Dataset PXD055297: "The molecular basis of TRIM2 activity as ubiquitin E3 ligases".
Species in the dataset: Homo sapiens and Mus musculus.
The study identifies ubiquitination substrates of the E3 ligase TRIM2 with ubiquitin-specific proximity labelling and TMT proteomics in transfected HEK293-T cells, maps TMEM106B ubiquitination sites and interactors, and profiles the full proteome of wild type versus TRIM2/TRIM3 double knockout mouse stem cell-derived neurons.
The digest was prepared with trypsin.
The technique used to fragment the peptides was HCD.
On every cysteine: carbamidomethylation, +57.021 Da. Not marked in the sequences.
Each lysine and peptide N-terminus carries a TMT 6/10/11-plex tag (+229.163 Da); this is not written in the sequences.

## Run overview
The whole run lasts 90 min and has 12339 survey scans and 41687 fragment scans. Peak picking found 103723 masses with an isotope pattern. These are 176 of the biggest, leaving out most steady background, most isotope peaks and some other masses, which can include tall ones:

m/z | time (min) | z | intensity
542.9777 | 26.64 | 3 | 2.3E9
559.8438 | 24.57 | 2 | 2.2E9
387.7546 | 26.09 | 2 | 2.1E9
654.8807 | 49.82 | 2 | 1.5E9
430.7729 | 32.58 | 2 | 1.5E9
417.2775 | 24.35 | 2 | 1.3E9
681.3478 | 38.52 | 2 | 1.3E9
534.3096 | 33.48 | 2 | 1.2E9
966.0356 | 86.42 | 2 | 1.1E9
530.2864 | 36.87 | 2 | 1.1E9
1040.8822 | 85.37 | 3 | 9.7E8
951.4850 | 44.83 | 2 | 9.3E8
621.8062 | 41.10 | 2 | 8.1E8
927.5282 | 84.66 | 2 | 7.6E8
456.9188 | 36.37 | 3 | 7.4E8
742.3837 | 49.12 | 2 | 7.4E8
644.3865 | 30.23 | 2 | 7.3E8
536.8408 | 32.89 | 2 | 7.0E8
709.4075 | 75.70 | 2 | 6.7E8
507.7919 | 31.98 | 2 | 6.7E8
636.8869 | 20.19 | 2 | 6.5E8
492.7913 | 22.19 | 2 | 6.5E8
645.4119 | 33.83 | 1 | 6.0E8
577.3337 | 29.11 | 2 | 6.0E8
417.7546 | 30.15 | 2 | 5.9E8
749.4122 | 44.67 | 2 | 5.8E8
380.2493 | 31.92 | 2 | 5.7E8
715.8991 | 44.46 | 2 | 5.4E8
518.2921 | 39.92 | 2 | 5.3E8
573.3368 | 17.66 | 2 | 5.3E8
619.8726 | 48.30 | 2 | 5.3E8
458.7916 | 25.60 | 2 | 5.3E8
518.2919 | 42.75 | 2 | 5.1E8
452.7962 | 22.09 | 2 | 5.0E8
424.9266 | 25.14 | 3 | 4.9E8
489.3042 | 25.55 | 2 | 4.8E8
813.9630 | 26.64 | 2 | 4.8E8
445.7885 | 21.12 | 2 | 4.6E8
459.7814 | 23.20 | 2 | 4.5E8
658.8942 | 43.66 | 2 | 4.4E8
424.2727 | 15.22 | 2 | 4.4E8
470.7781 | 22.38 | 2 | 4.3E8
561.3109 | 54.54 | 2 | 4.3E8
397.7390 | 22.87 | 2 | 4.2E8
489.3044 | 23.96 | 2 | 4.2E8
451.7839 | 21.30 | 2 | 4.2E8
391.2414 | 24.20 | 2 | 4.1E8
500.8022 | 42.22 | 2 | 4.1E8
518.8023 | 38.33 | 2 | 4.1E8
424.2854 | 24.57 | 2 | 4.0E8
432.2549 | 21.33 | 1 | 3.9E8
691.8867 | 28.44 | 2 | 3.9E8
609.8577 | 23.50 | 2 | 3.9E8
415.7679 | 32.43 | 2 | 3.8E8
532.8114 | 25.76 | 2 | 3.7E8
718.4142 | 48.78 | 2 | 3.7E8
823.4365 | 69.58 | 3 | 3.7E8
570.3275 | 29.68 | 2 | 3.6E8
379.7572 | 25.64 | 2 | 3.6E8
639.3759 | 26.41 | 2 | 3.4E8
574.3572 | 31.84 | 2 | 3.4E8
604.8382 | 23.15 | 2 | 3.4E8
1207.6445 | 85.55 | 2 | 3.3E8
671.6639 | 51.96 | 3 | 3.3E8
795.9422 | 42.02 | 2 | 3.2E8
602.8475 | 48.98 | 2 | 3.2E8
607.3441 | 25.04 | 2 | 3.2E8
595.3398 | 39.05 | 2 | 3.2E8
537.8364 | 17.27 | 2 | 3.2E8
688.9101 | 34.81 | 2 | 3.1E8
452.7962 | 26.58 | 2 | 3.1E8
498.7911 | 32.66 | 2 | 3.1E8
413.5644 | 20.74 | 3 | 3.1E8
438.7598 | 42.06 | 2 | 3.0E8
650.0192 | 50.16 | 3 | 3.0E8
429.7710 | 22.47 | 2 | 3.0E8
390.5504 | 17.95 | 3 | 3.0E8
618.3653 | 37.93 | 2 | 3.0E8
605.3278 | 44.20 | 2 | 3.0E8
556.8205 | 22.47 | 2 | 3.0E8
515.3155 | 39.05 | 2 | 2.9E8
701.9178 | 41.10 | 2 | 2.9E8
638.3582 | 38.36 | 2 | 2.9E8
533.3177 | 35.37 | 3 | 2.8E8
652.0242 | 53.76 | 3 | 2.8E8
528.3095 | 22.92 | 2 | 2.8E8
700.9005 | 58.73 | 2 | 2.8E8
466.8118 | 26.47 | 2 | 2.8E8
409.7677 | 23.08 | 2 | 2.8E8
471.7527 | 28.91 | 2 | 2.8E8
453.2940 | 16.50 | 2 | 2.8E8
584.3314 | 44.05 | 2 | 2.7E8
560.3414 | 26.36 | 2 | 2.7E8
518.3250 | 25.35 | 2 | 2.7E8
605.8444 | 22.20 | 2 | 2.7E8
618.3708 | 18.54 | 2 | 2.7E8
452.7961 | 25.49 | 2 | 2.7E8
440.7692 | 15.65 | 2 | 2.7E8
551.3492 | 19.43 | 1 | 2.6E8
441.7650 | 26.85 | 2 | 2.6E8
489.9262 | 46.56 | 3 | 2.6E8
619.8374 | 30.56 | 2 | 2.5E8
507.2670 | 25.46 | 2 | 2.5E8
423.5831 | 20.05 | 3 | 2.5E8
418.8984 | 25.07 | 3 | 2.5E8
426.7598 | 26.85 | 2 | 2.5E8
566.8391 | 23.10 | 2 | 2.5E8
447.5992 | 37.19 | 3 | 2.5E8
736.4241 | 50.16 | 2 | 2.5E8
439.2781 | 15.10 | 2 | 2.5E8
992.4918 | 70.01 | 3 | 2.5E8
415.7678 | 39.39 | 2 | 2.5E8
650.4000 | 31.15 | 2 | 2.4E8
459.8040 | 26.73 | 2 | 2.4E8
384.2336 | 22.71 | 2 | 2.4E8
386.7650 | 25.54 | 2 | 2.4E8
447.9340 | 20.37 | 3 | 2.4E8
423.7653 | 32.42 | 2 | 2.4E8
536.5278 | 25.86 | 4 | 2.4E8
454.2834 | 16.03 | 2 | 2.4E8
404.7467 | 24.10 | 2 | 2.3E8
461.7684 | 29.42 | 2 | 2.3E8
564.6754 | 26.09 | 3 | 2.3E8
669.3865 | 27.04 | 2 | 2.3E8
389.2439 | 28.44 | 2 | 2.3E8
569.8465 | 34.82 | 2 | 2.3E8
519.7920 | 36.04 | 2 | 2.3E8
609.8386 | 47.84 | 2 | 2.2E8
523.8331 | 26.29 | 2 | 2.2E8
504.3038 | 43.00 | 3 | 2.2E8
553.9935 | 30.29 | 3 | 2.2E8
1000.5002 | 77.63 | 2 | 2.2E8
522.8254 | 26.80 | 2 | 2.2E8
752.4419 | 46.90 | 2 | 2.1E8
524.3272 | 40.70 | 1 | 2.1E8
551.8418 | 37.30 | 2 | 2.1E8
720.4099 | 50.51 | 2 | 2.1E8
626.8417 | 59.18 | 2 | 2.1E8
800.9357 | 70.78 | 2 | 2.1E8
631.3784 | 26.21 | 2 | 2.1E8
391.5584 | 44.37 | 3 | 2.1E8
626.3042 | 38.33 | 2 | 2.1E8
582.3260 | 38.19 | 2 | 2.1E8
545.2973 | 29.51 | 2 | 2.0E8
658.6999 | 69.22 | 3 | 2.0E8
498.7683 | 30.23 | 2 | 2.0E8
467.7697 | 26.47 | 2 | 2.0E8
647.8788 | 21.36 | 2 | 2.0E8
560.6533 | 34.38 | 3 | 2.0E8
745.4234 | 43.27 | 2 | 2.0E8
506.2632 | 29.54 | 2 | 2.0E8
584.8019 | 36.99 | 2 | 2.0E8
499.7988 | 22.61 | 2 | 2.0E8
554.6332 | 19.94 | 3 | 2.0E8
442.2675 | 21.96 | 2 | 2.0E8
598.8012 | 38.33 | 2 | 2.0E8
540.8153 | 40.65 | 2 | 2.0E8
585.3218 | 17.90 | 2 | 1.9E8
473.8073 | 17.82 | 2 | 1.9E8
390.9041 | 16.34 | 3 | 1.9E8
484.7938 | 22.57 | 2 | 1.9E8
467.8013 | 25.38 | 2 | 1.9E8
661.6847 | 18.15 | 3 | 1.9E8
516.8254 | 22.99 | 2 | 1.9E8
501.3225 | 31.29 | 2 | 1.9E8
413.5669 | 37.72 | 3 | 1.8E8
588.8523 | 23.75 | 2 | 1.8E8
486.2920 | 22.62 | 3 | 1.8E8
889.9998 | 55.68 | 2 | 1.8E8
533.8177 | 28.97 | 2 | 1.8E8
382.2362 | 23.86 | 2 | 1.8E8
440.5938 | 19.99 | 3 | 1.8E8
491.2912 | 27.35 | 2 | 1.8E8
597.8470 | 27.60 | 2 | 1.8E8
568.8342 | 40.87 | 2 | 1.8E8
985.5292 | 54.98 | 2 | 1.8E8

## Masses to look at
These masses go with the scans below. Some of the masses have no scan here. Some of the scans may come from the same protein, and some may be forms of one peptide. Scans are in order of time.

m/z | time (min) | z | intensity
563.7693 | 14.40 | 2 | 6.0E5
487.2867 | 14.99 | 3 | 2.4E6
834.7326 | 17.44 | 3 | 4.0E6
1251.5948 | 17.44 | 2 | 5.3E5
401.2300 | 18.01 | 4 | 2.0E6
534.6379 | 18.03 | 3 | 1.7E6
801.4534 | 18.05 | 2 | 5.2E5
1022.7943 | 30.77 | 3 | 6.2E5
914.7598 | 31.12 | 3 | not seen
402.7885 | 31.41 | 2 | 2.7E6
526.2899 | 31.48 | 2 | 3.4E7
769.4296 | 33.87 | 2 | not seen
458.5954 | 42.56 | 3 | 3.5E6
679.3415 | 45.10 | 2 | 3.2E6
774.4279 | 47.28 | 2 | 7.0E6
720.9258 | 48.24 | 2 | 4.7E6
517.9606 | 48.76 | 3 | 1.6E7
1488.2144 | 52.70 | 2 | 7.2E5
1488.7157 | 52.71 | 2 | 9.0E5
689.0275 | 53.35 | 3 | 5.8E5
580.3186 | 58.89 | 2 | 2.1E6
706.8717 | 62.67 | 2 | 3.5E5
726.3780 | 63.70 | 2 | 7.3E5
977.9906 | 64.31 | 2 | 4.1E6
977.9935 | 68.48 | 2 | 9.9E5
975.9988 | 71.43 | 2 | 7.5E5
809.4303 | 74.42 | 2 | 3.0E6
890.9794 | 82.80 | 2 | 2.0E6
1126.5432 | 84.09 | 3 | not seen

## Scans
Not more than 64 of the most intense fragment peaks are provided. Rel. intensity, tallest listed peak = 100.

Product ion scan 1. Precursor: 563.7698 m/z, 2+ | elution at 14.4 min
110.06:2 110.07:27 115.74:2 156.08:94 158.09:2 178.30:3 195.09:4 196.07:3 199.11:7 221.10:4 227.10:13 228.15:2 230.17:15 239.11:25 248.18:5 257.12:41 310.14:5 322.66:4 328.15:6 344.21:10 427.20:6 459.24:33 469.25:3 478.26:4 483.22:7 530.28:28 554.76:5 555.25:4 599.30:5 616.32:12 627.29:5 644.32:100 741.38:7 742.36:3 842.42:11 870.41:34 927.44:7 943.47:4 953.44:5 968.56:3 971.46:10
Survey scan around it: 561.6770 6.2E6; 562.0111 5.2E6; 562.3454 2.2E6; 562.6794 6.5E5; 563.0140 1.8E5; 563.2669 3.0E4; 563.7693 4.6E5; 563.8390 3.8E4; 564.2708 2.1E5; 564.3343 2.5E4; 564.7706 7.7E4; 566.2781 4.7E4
Ion assignments: 156.08: y1 +H; 257.12: y2 +T; 483.22: y4 +PE; 344.21: b1 +N; 459.24: b2 +D; 530.28: b3 +A; 644.32: b4 +N; 741.38: b5 +P; 870.41: b6 +E; 971.46: b7 +T; 239.11: y2-18; 627.29: b4-17; 616.32: a4; 842.42: a6; 943.47: a7; 554.76: parent-18^2; 555.25: parent-17^2; 199.11: int PE-28; 227.10: int PE; 310.14: int PET-18; 328.15: int PET; 110.07: immonium H; 230.17: whole tag
ID: NDANPETH
Assignment confidence: 99%
Alternative assignments: none
Protein: Aconitate hydratase, mitochondrial (Aco2, Q99KI0)

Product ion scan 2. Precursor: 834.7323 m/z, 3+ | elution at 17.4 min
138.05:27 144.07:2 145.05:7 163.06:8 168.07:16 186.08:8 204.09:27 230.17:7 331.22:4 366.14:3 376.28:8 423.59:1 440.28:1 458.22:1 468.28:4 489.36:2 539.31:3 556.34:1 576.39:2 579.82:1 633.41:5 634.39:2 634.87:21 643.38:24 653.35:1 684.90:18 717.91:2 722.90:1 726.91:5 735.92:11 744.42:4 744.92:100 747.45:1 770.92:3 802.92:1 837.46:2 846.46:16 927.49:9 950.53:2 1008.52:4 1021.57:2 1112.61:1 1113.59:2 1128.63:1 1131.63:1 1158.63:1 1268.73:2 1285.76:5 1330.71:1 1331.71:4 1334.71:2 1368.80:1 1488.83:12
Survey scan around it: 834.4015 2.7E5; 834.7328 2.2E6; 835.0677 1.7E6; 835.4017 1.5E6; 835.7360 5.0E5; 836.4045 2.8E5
Ion assignments: 376.28: y1 +K; 489.36: y2 +I; 576.39: y3 +S; 633.41: y4 +G; 747.45: y5 +N; 331.22: b1 +T; 468.28: b2 +H; 539.31: b3 +A; 653.35: b4 +N; 440.28: a2; 138.05: ox HexNAc fragment; 144.07: ox HexNAc fragment; 168.07: ox HexNAc-2H2O; 186.08: ox HexNAc-H2O; 204.09: ox HexNAc; 366.14: ox HexHexNAc; 643.38: Y0^2; 744.92: Y1^2; 846.46: Y2^2; 927.49: Y3^2; 1008.52: Y4^2; 1285.76: Y0; 1488.83: Y1; 230.17: whole tag
ID: THAN[Glycan:HexNAc2Hex5]GSIK
Assignment confidence: 90%
Alternative assignments: none
Protein: Prolow-density lipoprotein receptor-related protein 1 (Lrp1, Q91ZX7)

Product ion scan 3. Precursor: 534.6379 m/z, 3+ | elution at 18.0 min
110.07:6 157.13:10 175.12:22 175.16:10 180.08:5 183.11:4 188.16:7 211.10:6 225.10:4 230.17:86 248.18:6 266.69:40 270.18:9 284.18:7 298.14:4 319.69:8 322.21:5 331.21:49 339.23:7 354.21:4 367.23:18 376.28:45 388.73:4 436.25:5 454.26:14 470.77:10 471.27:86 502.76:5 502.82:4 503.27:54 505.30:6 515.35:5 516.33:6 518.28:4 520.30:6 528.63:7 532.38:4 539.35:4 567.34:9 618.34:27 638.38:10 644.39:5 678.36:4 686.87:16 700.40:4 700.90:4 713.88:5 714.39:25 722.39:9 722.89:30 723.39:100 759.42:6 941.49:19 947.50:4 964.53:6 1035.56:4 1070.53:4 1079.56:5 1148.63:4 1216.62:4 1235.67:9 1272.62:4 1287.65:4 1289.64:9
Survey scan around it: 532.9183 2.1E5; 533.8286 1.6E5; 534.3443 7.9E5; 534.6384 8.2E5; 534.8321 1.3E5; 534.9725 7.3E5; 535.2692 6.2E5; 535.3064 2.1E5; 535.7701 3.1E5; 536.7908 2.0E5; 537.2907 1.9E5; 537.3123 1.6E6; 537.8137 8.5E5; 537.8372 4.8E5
Ion assignments: 175.12: y1 +R; 532.38: y2 +K; 266.69: y2^2; 331.21: y3^2 +E; 388.73: y4^2 +D; 964.53: y6 +ST; 1035.56: y7 +A; 518.28: y7^2; 618.34: y9^2 +SL; 367.23: b1 +H; 454.26: b2 +S; 567.34: b3 +L; 284.18: b3^2; 638.38: b4 +A; 319.69: b4^2; 941.49: b7 +STD; 1070.53: b8 +E; 515.35: y2-17; 644.39: y3-17; 322.21: y3-18^2; 759.42: y4-17; 947.50: y6-17; 436.25: b2-18; 354.21: b5-18^2; 339.23: a1; 539.35: a3; 528.63: parent-18^3; 110.07: immonium H; 230.17: whole tag
ID: HSLASTDEKR
Assignment confidence: 99%
Alternative assignments: none
Protein: Prolow-density lipoprotein receptor-related protein 1 (Lrp1, Q91ZX7)

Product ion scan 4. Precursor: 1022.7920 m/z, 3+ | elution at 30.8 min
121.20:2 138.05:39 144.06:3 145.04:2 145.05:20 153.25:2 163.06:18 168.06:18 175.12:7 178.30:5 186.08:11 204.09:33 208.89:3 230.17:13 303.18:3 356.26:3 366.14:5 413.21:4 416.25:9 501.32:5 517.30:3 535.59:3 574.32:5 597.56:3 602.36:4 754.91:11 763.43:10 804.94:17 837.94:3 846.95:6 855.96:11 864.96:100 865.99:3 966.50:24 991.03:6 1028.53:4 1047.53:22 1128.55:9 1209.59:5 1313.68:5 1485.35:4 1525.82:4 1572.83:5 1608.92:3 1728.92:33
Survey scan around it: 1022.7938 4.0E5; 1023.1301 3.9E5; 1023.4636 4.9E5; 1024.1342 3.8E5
Ion assignments: 175.12: y1 +R; 303.18: y2 +Q; 501.32: y4 +VV; 602.36: y5 +T; 416.25: b1 +W; 517.30: b2 +T; 574.32: b3 +G; 413.21: b5^2 +HN; 138.05: ox HexNAc fragment; 144.06: ox HexNAc fragment; 168.06: ox HexNAc-2H2O; 186.08: ox HexNAc-H2O; 204.09: ox HexNAc; 366.14: ox HexHexNAc; 763.43: Y0^2; 864.96: Y1^2; 966.50: Y2^2; 1047.53: Y3^2; 1128.55: Y4^2; 1209.59: Y5^2; 1525.82: Y0; 1728.92: Y1; 230.17: whole tag
ID: WTGHN[Glycan:HexNAc2Hex7]VTVVQR
Assignment confidence: 90%
Alternative assignments: none
Protein: Prolow-density lipoprotein receptor-related protein 1 (Lrp1, Q91ZX7)

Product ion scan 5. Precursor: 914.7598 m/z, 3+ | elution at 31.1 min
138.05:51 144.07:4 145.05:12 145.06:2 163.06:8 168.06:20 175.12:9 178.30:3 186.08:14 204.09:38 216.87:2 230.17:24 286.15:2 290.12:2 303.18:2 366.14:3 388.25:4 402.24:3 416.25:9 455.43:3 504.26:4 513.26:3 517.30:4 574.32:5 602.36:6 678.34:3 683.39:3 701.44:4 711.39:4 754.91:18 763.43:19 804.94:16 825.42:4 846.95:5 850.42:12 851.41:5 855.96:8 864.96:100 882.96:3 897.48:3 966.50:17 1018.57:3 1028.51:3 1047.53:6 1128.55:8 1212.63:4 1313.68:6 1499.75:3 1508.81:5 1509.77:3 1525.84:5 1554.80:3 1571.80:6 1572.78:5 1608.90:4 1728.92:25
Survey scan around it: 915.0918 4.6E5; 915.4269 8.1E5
Ion assignments: 175.12: y1 +R; 303.18: y2 +Q; 402.24: y3 +V; 602.36: y5 +TV; 701.44: y6 +V; 416.25: b1 +W; 517.30: b2 +T; 574.32: b3 +G; 711.39: b4 +H; 825.42: b5 +N; 286.15: y2-17; 504.26: b7-18^2; 388.25: a1; 138.05: ox HexNAc fragment; 144.07: ox HexNAc fragment; 168.06: ox HexNAc-2H2O; 186.08: ox HexNAc-H2O; 204.09: ox HexNAc; 366.14: ox HexHexNAc; 763.43: Y0^2; 864.96: Y1^2; 966.50: Y2^2; 1047.53: Y3^2; 1128.55: Y4^2; 1525.84: Y0; 1728.92: Y1; 230.17: whole tag
ID: WTGHN[Glycan:HexNAc2Hex5]VTVVQR
Assignment confidence: 90%
Alternative assignments: none
Protein: Prolow-density lipoprotein receptor-related protein 1 (Lrp1, Q91ZX7)

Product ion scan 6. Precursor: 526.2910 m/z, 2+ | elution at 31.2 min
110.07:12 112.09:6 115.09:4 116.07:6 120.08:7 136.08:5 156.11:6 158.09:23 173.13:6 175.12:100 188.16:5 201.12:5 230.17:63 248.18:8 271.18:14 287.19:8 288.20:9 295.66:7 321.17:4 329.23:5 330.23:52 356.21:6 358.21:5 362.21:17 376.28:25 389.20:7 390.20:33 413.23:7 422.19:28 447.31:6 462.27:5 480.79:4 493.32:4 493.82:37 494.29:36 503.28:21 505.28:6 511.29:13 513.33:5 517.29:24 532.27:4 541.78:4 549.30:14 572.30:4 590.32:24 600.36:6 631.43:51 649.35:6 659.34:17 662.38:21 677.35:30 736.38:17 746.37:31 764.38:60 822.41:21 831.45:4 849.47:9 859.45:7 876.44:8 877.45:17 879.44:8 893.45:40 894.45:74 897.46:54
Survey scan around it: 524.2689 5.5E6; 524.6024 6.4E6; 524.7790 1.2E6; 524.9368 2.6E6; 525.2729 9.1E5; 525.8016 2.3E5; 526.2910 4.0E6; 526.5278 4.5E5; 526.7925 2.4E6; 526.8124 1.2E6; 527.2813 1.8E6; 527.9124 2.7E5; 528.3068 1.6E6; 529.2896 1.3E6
Ion assignments: 175.12: y1 +R; 288.20: y2 +L; 462.27: y4 +SS; 549.30: y5 +S; 662.38: y6 +L; 390.20: b1 +C; 503.28: b2 +L; 590.32: b3 +S; 677.35: b4 +S; 764.38: b5 +S; 158.09: y1-17; 271.18: y2-17; 532.27: y5-17; 572.30: b3-18; 659.34: b4-18; 746.37: b5-18; 859.45: b6-18; 362.21: a1; 649.35: a4; 736.38: a5; 517.29: parent-18^2; 112.09: immonium R-17; 230.17: whole tag
ID: CLSSSLR
Assignment confidence: 95%
Alternative assignments: none
Protein: Prolow-density lipoprotein receptor-related protein 1 (Lrp1, Q91ZX7)

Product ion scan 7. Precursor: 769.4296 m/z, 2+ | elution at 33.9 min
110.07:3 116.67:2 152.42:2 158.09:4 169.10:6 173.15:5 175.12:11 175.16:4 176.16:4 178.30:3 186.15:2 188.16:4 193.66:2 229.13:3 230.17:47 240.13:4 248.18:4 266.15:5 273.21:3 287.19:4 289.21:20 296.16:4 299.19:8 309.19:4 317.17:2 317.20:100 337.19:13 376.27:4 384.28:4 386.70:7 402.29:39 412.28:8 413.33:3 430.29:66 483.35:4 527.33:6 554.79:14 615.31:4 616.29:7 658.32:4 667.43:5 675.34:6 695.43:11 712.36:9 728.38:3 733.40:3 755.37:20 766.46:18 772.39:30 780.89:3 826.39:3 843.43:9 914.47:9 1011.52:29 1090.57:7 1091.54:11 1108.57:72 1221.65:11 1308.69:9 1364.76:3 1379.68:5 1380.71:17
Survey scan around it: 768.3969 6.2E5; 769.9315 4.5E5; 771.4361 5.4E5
Ion assignments: 175.12: y1 +R; 675.34: y6; 772.39: y7 +P; 386.70: y7^2; 843.43: y8 +A; 914.47: y9 +A; 1011.52: y10 +P; 1108.57: y11 +P; 554.79: y11^2; 1221.65: y12 +L; 317.20: b1 +S; 430.29: b2 +L; 527.33: b3 +P; 695.43: b5 +PA; 766.46: b6 +A; 158.09: y1-17; 658.32: y6-17; 755.37: y7-17; 1090.57: y11-18; 1091.54: y11-17; 412.28: b2-18; 289.21: a1; 402.29: a2; 667.43: a5; 169.10: int PA; 240.13: int PAA; 266.15: int PPA; 296.16: int PPT; 337.19: int PPAA; 230.17: whole tag
ID: SLPPAAPPTTSNR
Assignment confidence: 99%
Alternative assignments: none
Protein: Prolow-density lipoprotein receptor-related protein 1 (Lrp1, Q91ZX7)

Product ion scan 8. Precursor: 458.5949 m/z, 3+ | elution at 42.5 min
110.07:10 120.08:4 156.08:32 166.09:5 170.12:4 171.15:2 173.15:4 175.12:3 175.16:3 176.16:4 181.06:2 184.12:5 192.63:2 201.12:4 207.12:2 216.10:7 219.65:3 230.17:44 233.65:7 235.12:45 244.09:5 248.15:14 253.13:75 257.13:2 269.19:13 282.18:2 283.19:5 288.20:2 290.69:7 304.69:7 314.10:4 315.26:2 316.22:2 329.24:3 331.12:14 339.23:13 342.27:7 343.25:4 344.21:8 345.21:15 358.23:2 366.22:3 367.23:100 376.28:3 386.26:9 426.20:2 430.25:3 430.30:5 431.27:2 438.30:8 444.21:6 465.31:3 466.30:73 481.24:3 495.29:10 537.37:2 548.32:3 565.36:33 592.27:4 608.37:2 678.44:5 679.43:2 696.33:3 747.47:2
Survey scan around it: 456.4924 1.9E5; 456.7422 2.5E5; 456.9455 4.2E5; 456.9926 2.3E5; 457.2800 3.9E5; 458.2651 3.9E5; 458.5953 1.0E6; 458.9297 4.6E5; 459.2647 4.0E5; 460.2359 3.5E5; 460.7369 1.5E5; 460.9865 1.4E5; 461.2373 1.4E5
Ion assignments: 156.08: y1 +H; 253.13: y2 +P; 481.24: y4 +DI; 696.33: y6 +SQ; 367.23: b1 +H; 184.12: b1^2; 466.30: b2 +V; 233.65: b2^2; 565.36: b3 +V; 283.19: b3^2; 678.44: b4 +L; 235.12: y2-18; 592.27: y5-17; 747.47: b5-18; 339.23: a1; 438.30: a2; 537.37: a3; 201.12: int LS; 216.10: int SQ; 244.09: int QD; 331.12: int SQD; 444.21: int LSQD; 110.07: immonium H; 230.17: whole tag
ID: HVVLSQDIPH
Assignment confidence: 99%
Alternative assignments: none
Protein: Prolow-density lipoprotein receptor-related protein 1 (Lrp1, Q91ZX7)

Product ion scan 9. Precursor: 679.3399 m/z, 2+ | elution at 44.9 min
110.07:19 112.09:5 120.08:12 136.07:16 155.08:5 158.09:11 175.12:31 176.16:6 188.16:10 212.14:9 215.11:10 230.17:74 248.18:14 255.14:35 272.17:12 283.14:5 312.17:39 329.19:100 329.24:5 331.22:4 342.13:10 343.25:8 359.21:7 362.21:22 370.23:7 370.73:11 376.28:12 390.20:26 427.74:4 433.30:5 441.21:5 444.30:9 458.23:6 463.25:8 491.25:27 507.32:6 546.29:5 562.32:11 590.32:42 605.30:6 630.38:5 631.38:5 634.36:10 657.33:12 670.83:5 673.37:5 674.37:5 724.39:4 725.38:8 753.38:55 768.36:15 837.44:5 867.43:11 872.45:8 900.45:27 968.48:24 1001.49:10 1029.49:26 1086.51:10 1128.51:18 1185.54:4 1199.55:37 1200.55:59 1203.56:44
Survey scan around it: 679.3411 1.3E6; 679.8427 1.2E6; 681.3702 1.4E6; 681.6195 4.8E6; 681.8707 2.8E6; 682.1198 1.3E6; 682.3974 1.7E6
Ion assignments: 175.12: y1 +R; 272.17: y2 +P; 329.19: y3 +G; 458.23: y4 +E; 605.30: y5 +F; 768.36: y6 +Y; 867.43: y7 +V; 968.48: y8 +T; 390.20: b1 +C; 491.25: b2 +T; 590.32: b3 +V; 753.38: b4 +Y; 900.45: b5 +F; 1029.49: b6 +E; 1086.51: b7 +G; 158.09: y1-17; 255.14: y2-17; 312.17: y3-17; 441.21: y4-17; 362.21: a1; 463.25: a2; 562.32: a3; 725.38: a4; 872.45: a5; 1001.49: a6; 670.83: parent-17^2; 155.08: int GP; 112.09: immonium R-17; 120.08: immonium F; 136.07: immonium Y; 230.17: whole tag
ID: CTVYFEGPR
Assignment confidence: 99%
Alternative assignments: none
Protein: Prolow-density lipoprotein receptor-related protein 1 (Lrp1, Q91ZX7)

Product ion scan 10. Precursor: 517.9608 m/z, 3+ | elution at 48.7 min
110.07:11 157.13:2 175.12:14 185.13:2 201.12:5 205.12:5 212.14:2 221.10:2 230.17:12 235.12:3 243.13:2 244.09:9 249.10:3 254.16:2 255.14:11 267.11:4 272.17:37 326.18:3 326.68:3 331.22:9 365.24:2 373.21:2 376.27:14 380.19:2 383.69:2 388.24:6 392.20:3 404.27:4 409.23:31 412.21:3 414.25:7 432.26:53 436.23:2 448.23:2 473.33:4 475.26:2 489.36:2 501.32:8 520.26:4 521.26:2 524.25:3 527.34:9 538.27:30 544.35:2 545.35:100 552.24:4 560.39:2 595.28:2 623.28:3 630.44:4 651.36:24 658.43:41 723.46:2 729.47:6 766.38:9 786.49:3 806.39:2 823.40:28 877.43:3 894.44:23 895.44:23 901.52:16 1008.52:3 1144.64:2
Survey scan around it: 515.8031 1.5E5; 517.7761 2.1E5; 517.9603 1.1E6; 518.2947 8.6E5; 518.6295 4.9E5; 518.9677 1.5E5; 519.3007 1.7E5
Ion assignments: 175.12: y1 +R; 272.17: y2 +P; 409.23: y3 +H; 205.12: y3^2; 538.27: y4 +E; 651.36: y5 +I; 326.18: y5^2; 766.38: y6 +D; 383.69: y6^2; 823.40: y7 +G; 412.21: y7^2; 894.44: y8 +A; 331.22: b1 +T; 432.26: b2 +T; 545.35: b3 +L; 658.43: b4 +L; 729.47: b5 +A; 786.49: b6 +G; 901.52: b7 +D; 254.16: y2-18; 255.14: y2-17; 392.20: y3-17; 520.26: y4-18; 414.25: b2-18; 527.34: b3-18; 404.27: a2; 630.44: a4; 157.13: int LA-28; 185.13: int LA; 235.12: int HP; 243.13: int IE; 244.09: int AGD; 249.10: int EH-18; 267.11: int EH; 380.19: int IEH; 110.07: immonium H; 230.17: whole tag; 895.44: y8+i
ID: TTLLAGDIEHPR
Assignment confidence: 99%
Alternative assignments: none
Protein: Prolow-density lipoprotein receptor-related protein 1 (Lrp1, Q91ZX7)

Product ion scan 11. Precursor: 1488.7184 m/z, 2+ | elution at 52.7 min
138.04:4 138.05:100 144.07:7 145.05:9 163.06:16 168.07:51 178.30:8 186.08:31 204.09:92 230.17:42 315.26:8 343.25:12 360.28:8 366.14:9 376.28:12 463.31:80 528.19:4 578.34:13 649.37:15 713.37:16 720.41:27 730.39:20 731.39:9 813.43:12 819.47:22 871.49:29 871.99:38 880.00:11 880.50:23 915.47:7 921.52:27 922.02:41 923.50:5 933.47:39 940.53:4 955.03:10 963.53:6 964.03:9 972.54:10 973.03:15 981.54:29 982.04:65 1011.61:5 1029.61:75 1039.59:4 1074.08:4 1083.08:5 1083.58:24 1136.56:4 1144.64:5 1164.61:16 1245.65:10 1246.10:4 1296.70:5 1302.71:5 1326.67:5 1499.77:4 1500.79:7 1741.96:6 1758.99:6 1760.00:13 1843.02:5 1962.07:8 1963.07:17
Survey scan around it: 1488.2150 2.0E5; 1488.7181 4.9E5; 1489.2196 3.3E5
Ion assignments: 376.28: y1 +K; 463.31: y2 +S; 578.34: y3 +D; 649.37: y4 +A; 720.41: y5 +A; 819.47: y6 +V; 1029.61: y8 +PI; 1144.64: y9 +D; 1302.71: y11 +GT; 343.25: b1 +L; 730.39: b5; 940.53: b7 +PI; 1039.59: b8 +V; 1296.70: b11 +AAD; 1011.61: y8-18; 713.37: b5-17; 923.50: b7-17; 315.26: a1; 138.05: ox HexNAc fragment; 144.07: ox HexNAc fragment; 168.07: ox HexNAc-2H2O; 186.08: ox HexNAc-H2O; 204.09: ox HexNAc; 366.14: ox HexHexNAc; 528.19: ox Hex2HexNAc; 880.00: Y0^2; 981.54: Y1^2; 1083.08: Y2^2; 1758.99: Y0; 1962.07: Y1; 230.17: whole tag; 880.50: Y0^2+i; 982.04: Y1^2+i; 1083.58: Y2^2+i; 1760.00: Y0+i; 1963.07: Y1+i
ID: LN[Glycan:HexNAc2Hex5]GTDPIVAADSK at M+1
Assignment confidence: 90%
Alternative assignments: none
Protein: Prolow-density lipoprotein receptor-related protein 1 (Lrp1, Q91ZX7)

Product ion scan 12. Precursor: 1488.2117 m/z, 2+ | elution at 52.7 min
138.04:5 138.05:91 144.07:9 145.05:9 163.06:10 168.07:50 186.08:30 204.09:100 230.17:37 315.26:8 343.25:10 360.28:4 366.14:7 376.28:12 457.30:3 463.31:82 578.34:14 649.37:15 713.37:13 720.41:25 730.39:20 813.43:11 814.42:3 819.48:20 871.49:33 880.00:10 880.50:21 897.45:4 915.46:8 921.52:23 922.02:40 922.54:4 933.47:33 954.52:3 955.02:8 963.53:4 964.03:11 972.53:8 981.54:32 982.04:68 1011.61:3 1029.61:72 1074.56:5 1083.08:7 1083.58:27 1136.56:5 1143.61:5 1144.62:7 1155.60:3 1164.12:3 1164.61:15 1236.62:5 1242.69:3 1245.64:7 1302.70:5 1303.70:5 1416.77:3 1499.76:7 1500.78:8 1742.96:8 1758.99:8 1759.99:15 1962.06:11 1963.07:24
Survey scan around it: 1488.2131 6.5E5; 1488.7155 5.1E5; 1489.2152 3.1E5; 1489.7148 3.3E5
Ion assignments: 376.28: y1 +K; 463.31: y2 +S; 578.34: y3 +D; 649.37: y4 +A; 720.41: y5 +A; 819.48: y6 +V; 1029.61: y8 +PI; 1302.70: y11 +GTD; 343.25: b1 +L; 457.30: b2 +N; 730.39: b5 +GTD; 1011.61: y8-18; 713.37: b5-17; 315.26: a1; 138.05: ox HexNAc fragment; 144.07: ox HexNAc fragment; 168.07: ox HexNAc-2H2O; 186.08: ox HexNAc-H2O; 204.09: ox HexNAc; 366.14: ox HexHexNAc; 880.00: Y0^2; 981.54: Y1^2; 1083.08: Y2^2; 1758.99: Y0; 230.17: whole tag; 880.50: Y0^2+i; 982.04: Y1^2+i; 1303.70: y11+i; 1759.99: Y0+i
ID: LN[Glycan:HexNAc2Hex5]GTDPIVAADSK
Assignment confidence: 90%
Alternative assignments: none
Protein: Prolow-density lipoprotein receptor-related protein 1 (Lrp1, Q91ZX7)

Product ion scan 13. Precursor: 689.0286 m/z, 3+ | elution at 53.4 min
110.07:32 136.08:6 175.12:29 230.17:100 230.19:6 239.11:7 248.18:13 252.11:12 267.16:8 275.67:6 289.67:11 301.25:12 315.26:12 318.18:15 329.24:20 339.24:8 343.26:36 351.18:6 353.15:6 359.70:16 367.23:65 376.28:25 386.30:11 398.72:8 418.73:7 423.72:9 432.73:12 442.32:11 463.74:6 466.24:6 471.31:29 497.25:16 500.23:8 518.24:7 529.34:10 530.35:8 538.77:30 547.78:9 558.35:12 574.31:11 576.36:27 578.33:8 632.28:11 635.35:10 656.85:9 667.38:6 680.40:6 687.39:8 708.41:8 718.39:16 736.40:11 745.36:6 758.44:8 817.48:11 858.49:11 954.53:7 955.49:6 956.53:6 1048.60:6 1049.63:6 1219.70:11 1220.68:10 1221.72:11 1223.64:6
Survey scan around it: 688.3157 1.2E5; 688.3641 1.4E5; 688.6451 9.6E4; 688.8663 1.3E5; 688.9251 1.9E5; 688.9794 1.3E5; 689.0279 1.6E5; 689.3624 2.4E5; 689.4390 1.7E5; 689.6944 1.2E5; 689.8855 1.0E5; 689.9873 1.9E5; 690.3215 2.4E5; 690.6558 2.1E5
Ion assignments: 518.24: y4; 632.28: y5 +N; 745.36: y6 +L; 367.23: b1 +H; 578.33: b3 +PN; 289.67: b3^2; 635.35: b4 +G; 318.18: b4^2; 736.40: b5 +T; 432.73: b6^2 +Q; 497.25: b7^2 +E; 547.78: b8^2 +T; 500.23: y4-18; 718.39: b5-18; 359.70: b5-18^2; 423.72: b6-18^2; 538.77: b8-18^2; 339.24: a1; 466.24: int LNHT; 110.07: immonium H; 230.17: whole tag
ID: HPNGTQETILLNHTFN
Assignment confidence: 99%
Alternative assignments: none
Protein: Aconitate hydratase, mitochondrial (Aco2, Q99KI0)

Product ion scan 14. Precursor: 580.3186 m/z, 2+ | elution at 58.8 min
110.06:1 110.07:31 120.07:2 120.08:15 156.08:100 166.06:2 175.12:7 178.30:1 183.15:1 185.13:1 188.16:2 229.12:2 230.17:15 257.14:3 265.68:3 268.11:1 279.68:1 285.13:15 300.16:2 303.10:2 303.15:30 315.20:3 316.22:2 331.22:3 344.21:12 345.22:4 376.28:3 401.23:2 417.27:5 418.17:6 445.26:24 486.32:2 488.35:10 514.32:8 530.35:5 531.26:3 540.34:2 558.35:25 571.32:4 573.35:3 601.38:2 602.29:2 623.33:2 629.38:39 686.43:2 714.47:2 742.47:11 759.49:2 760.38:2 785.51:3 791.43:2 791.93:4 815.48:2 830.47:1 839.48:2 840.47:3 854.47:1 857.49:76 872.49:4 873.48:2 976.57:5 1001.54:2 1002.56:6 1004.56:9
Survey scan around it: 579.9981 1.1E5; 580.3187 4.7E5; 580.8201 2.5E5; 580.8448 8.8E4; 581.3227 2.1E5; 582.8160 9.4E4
Ion assignments: 156.08: y1 +H; 303.15: y2 +F; 418.17: y3 +D; 531.26: y4 +L; 602.29: y5 +A; 344.21: b1 +N; 445.26: b2 +T; 558.35: b3 +I; 629.38: b4 +A; 742.47: b5 +L; 857.49: b6 +D; 1004.56: b7 +F; 285.13: y2-18; 540.34: b3-18; 839.48: b6-18; 840.47: b6-17; 316.22: a1; 417.27: a2; 530.35: a3; 601.38: a4; 714.47: a5; 976.57: a7; 185.13: int IA; 229.12: int LD; 300.16: int ALD; 110.07: immonium H; 120.08: immonium F; 230.17: whole tag
ID: NTIALDFH
Assignment confidence: 99%
Alternative assignments: none
Protein: Prolow-density lipoprotein receptor-related protein 1 (Lrp1, Q91ZX7) (or a close relative)

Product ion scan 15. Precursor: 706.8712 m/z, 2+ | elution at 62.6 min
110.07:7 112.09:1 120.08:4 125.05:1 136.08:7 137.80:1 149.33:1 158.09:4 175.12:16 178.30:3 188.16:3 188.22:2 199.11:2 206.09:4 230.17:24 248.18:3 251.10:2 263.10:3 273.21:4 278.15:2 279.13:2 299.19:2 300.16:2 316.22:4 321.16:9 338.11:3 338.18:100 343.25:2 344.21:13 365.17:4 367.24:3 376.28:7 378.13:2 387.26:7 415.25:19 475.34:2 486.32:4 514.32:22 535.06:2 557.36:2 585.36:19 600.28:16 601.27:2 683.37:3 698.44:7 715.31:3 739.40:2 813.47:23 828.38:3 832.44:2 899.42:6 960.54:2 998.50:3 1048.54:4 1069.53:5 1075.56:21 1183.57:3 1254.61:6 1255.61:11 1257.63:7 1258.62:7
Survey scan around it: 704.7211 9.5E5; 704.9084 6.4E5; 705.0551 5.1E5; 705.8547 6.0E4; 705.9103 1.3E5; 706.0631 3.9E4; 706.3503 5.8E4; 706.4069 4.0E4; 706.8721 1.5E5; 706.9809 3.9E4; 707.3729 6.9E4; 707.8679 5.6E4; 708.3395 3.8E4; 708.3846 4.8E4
Ion assignments: 175.12: y1 +R; 338.18: y2 +Y; 600.28: y4 +FD; 899.42: y7 +ALD; 998.50: y8 +V; 1069.53: y9 +A; 344.21: b1 +N; 415.25: b2 +A; 514.32: b3 +V; 585.36: b4 +A; 698.44: b5 +L; 813.47: b6 +D; 960.54: b7 +F; 1075.56: b8 +D; 158.09: y1-17; 321.16: y2-17; 316.22: a1; 387.26: a2; 486.32: a3; 557.36: a4; 263.10: int DF; 300.16: int ALD; 378.13: int DFD; 112.09: immonium R-17; 120.08: immonium F; 136.08: immonium Y; 230.17: whole tag
ID: NAVALDFDYR
Assignment confidence: 99%
Alternative assignments: none
Protein: Prolow-density lipoprotein receptor-related protein 1 (Lrp1, Q91ZX7)

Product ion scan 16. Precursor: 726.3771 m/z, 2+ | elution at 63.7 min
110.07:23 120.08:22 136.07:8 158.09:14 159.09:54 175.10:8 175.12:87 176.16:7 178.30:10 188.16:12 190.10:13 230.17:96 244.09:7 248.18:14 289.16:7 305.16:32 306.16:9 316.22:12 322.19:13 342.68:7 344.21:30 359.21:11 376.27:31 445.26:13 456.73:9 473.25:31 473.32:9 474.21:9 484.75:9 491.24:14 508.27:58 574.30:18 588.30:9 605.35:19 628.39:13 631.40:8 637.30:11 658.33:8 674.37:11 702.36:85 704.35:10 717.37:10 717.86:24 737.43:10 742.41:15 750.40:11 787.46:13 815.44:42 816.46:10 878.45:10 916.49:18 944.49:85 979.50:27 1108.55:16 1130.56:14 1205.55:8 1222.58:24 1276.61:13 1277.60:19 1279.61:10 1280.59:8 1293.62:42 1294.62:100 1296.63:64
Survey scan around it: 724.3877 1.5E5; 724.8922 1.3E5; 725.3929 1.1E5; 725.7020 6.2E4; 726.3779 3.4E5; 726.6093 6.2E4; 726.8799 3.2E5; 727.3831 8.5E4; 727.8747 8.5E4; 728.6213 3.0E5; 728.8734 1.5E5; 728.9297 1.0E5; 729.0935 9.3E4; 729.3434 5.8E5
Ion assignments: 175.12: y1 +R; 322.19: y2 +F; 508.27: y3 +W; 637.30: y4 +E; 750.40: y5 +I; 878.45: y6 +Q; 979.50: y7 +T; 1108.55: y8 +E; 344.21: b1 +N; 473.25: b2 +E; 574.30: b3 +T; 702.36: b4 +Q; 815.44: b5 +I; 944.49: b6 +E; 1130.56: b7 +W; 158.09: y1-17; 305.16: y2-17; 491.24: y3-17; 316.22: a1; 445.26: a2; 674.37: a4; 916.49: a6; 717.37: parent-18^2; 717.86: parent-17^2; 120.08: immonium F; 159.09: immonium W; 230.17: whole tag
ID: NETQIEWFR
Assignment confidence: 99%
Alternative assignments: none
Protein: Aconitate hydratase, mitochondrial (Aco2, Q99KI0)

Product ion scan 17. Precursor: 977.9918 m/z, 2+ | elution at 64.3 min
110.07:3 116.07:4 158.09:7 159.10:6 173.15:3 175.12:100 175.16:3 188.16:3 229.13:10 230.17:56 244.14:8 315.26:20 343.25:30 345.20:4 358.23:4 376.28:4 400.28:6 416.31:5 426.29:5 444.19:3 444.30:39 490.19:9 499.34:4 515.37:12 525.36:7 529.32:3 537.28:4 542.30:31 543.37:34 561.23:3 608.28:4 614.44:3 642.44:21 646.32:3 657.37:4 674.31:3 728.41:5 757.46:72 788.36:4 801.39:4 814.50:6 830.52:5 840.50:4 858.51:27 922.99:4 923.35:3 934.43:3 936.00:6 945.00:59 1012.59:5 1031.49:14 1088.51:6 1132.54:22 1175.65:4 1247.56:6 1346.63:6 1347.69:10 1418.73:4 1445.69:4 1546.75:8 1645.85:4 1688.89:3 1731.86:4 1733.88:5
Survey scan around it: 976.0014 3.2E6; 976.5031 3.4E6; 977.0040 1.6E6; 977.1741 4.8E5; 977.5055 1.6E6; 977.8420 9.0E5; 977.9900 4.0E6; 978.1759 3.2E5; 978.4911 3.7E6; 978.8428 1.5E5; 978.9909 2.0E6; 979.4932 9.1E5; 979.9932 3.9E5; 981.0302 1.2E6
Ion assignments: none
ID: no confident match

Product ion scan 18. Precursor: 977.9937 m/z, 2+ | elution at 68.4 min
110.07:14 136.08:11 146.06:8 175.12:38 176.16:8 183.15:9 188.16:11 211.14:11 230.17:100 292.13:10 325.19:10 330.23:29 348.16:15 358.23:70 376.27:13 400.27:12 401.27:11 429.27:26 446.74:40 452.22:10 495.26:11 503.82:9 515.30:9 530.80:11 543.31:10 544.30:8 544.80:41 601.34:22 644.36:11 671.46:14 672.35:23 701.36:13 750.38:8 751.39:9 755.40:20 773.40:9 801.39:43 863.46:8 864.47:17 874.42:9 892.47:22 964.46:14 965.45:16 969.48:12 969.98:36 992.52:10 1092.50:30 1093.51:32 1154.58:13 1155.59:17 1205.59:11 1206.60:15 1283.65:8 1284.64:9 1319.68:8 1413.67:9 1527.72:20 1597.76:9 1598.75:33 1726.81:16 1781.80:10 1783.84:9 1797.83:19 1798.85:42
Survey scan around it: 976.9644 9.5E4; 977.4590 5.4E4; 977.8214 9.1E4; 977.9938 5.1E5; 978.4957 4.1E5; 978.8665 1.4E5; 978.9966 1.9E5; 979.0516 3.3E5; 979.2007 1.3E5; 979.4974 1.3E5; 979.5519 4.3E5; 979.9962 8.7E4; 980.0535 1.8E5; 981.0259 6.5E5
Ion assignments: 175.12: y1 +R; 452.22: y3 +SW[Trp->Kynurenin]; 750.38: y6 +LAN; 863.46: y7 +I; 1154.58: y9 +YQ; 1283.65: y10 +E; 1597.76: y13 +ANE; 358.23: b1 +Q; 429.27: b2 +A; 543.31: b3 +N; 672.35: b4 +E; 801.39: b5 +E; 964.46: b6 +Y; 1092.50: b7 +Q; 1205.59: b8 +I; 348.16: y2-17; 330.23: a1; 401.27: a2; 515.30: a3; 644.36: a4; 969.48: parent-17^2; 136.08: immonium Y; 230.17: whole tag; 965.45: b6+i; 1093.51: b7+i; 1155.59: y9+i; 1206.60: b8+i; 1284.64: y10+i
ID: QANEEYQILANSW[Trp->Kynurenin]R
Assignment confidence: 90%
Alternative assignments: none
Protein: Dolichyl-diphosphooligosaccharide--protein glycosyltransferase subunit TUSC3 (Tusc3, Q8BTV1)

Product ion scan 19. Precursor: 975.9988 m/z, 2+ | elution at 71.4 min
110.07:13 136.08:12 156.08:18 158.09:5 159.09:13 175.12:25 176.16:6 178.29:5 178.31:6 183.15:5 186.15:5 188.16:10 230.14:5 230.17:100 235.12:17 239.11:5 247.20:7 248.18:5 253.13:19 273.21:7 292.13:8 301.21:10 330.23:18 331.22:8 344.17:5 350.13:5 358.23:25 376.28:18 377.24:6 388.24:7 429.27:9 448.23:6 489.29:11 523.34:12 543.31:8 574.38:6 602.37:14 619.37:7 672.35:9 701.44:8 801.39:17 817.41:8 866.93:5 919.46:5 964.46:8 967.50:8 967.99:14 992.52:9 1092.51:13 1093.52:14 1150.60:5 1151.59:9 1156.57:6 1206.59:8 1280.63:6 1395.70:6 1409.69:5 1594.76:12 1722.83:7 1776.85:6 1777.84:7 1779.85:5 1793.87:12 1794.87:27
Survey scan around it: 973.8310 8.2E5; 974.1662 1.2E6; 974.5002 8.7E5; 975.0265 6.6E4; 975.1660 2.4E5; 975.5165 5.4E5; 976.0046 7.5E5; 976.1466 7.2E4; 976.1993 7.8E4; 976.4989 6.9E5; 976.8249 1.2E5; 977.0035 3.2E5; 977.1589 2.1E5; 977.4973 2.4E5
Relative to scan 18, this peptide measures about 3.99 Da lighter. Recurring here: that scan's b1, b2, b3, b4, b5, b6, b7 and y1. Shifted by that mass: scan 18's y3 to 448.23, y9 to 1150.60.
Ion assignments: 175.12: y1 +R; 448.23: y3 +SW; 1150.60: y9; 358.23: b1 +Q; 429.27: b2 +A; 543.31: b3 +N; 672.35: b4 +E; 801.39: b5 +E; 964.46: b6 +Y; 1092.51: b7 +Q; 158.09: y1-17; 344.17: y2-17; 330.23: a1; 136.08: immonium Y; 159.09: immonium W; 230.17: whole tag; 1093.52: b7+i
ID: QANEEYQILANSWR
Assignment confidence: 99%
Alternative assignments: none
Protein: Dolichyl-diphosphooligosaccharide--protein glycosyltransferase subunit TUSC3 (Tusc3, Q8BTV1)

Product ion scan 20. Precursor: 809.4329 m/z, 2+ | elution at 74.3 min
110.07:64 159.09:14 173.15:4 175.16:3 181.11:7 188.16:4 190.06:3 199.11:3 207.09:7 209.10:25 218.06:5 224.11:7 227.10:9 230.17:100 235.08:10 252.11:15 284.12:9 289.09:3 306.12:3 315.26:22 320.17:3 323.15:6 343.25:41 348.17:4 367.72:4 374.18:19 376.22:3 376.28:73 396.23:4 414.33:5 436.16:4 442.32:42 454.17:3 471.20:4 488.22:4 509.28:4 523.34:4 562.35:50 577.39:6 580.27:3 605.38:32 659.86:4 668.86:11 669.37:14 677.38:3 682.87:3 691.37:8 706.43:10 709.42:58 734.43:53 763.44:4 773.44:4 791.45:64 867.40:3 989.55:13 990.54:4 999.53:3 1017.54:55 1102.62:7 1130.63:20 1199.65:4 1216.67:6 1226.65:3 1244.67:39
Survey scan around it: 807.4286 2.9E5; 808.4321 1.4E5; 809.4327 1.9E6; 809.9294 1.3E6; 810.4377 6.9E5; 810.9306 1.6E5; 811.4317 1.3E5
Ion assignments: 374.18: y3 +HAF; 488.22: y4 +N; 343.25: b1 +I; 442.32: b2 +V; 605.38: b3 +Y; 734.43: b4 +E; 791.45: b5 +G; 1017.54: b7 +PE; 1130.63: b8 +L; 1244.67: b9 +N; 691.37: b10^2 +H; 471.20: y4-17; 867.40: y8-17; 773.44: b5-18; 999.53: b7-18; 1226.65: b9-18; 315.26: a1; 414.33: a2; 577.39: a3; 706.43: a4; 989.55: a7; 1216.67: a9; 181.11: int HA-28; 199.11: int PE-28; 209.10: int HA; 224.11: int NH-28; 227.10: int PE; 252.11: int NH; 284.12: int EGP; 323.15: int NHA; 110.07: immonium H; 230.17: whole tag
ID: IVYEGPELNHAF
Assignment confidence: 90%
Alternative assignments: none
Protein: Prolow-density lipoprotein receptor-related protein 1 (Lrp1, Q91ZX7)

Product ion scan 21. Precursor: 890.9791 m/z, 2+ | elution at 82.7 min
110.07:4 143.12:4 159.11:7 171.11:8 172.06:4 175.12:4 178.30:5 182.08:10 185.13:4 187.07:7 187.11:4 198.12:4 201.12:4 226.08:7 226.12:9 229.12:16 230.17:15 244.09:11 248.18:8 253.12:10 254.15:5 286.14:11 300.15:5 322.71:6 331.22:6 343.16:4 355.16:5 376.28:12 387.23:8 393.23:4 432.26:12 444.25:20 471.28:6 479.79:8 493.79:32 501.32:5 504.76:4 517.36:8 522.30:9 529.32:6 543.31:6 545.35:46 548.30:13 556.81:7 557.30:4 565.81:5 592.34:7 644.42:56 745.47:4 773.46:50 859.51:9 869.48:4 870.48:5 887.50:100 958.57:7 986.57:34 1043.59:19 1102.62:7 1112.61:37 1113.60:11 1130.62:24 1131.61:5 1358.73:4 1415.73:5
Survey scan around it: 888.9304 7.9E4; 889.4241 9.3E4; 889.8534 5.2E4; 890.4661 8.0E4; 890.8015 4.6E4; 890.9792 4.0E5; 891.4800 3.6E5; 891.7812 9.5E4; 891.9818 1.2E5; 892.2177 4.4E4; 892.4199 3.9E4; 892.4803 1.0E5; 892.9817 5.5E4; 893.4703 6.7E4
Ion assignments: 182.08: y1 +Y; 253.12: y2 +A; 331.22: b1 +T; 432.26: b2 +T; 545.35: b3 +I; 644.42: b4 +V; 773.46: b5 +E; 887.50: b6 +N; 986.57: b7 +V; 1043.59: b8 +G; 1130.62: b9 +S; 1358.73: b11 +VE; 870.48: b6-17; 1112.61: b9-18; 1113.60: b9-17; 517.36: a3; 745.47: a5; 859.51: a6; 958.57: a7; 143.12: int GL-28; 159.11: int SV-28; 171.11: int GL; 185.13: int LA; 187.07: int EG; 187.11: int SV; 201.12: int VE-28; 226.08: int EN-18; 229.12: int VE; 244.09: int EN; 286.14: int VEG; 300.15: int EGL; 343.16: int VEN; 230.17: whole tag
ID: TTIVENVGSVEGLAY
Assignment confidence: 99%
Alternative assignments: none
Protein: Prolow-density lipoprotein receptor-related protein 1 (Lrp1, Q91ZX7)

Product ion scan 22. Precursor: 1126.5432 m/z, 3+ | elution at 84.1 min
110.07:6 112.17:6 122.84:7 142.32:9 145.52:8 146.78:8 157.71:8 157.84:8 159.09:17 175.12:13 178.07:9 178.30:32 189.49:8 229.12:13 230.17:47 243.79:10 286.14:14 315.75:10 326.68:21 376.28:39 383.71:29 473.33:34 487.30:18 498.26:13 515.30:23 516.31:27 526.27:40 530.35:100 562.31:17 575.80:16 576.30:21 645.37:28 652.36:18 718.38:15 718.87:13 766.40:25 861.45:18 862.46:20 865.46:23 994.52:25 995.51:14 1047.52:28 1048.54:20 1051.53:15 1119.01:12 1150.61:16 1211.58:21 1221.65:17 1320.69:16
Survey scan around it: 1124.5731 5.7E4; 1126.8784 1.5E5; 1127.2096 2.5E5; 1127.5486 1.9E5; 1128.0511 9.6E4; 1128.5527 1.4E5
Ion assignments: 376.28: y1 +K; 473.33: y2 +P; 530.35: y3 +G; 645.37: y4 +D; 861.45: y6 +TD; 1047.52: y7 +W; 515.30: b3 +DGI; 652.36: b4 +H; 326.68: b4^2; 766.40: b5 +N; 383.71: b5^2; 865.46: b6 +V; 994.52: b7 +E; 1051.53: b8 +G; 526.27: b8^2; 1150.61: b9 +V; 575.80: b9^2; 1221.65: b10 +A; 1320.69: b11 +V; 718.38: b12^2 +D; 487.30: a3; 229.12: int VE; 286.14: int VEG; 110.07: immonium H; 159.09: immonium W; 230.17: whole tag; 576.30: b9^2+i
ID: DGIHNVEGVAVDWM[Oxidation]GDNLYWTDDGPK
Assignment confidence: 99%
Alternative assignments: none
Protein: Prolow-density lipoprotein receptor-related protein 1 (Lrp1, Q91ZX7)

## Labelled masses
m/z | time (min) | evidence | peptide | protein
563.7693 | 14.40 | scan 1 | NDANPETH | Aco2
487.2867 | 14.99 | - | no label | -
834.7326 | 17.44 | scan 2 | THAN[Glycan:HexNAc2Hex5]GSIK | Lrp1
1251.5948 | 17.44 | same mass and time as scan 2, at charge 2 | THAN[Glycan:HexNAc2Hex5]GSIK | Lrp1
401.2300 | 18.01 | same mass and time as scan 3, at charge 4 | HSLASTDEKR | Lrp1
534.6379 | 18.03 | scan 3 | HSLASTDEKR | Lrp1
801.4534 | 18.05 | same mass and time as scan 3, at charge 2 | HSLASTDEKR | Lrp1
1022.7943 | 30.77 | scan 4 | WTGHN[Glycan:HexNAc2Hex7]VTVVQR | Lrp1
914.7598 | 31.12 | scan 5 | WTGHN[Glycan:HexNAc2Hex5]VTVVQR | Lrp1
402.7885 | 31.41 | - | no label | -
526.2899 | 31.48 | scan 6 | CLSSSLR | Lrp1
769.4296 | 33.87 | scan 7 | SLPPAAPPTTSNR | Lrp1
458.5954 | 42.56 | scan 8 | HVVLSQDIPH | Lrp1
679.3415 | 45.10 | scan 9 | CTVYFEGPR | Lrp1
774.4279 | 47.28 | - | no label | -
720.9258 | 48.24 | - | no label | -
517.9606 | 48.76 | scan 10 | TTLLAGDIEHPR | Lrp1
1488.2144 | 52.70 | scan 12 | LN[Glycan:HexNAc2Hex5]GTDPIVAADSK | Lrp1
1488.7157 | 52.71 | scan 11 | LN[Glycan:HexNAc2Hex5]GTDPIVAADSK at M+1 | Lrp1
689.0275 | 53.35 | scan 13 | HPNGTQETILLNHTFN | Aco2
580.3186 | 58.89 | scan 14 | NTIALDFH | Lrp1 (or a close relative)
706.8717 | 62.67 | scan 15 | NAVALDFDYR | Lrp1
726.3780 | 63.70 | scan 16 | NETQIEWFR | Aco2
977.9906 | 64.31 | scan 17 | no label | -
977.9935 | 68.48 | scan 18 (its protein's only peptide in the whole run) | QANEEYQILANSW[Trp->Kynurenin]R | Tusc3 (rests on one peptide)
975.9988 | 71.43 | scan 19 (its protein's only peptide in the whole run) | QANEEYQILANSWR | Tusc3 (rests on one peptide)
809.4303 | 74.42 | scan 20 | IVYEGPELNHAF | Lrp1
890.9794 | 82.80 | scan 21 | TTIVENVGSVEGLAY | Lrp1
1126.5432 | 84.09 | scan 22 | DGIHNVEGVAVDWM[Oxidation]GDNLYWTDDGPK | Lrp1

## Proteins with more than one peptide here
- Scans 1, 13 and 16: 3 peptides of Aconitate hydratase, mitochondrial (Aco2, Q99KI0). These scans cover residues 480-487 and 744-767 of its 780 residues.
- Scans 2, 3, 4, 5, 6, 7, 8, 9, 10, 11, 12, 14, 15, 20, 21 and 22: 14 peptides of Prolow-density lipoprotein receptor-related protein 1 (Lrp1, Q91ZX7). These scans cover residues 600-625, 736-747, 1299-1306, 1380-1391, 1508-1518, 2115-2122, 2277-2291, 3059-3068, 3225-3234, 3755-3761, 3929-3941, 4075-4087, 4331-4339 and 4520-4529 of its 4545 residues. 1 of the peptides could also come from a close relative.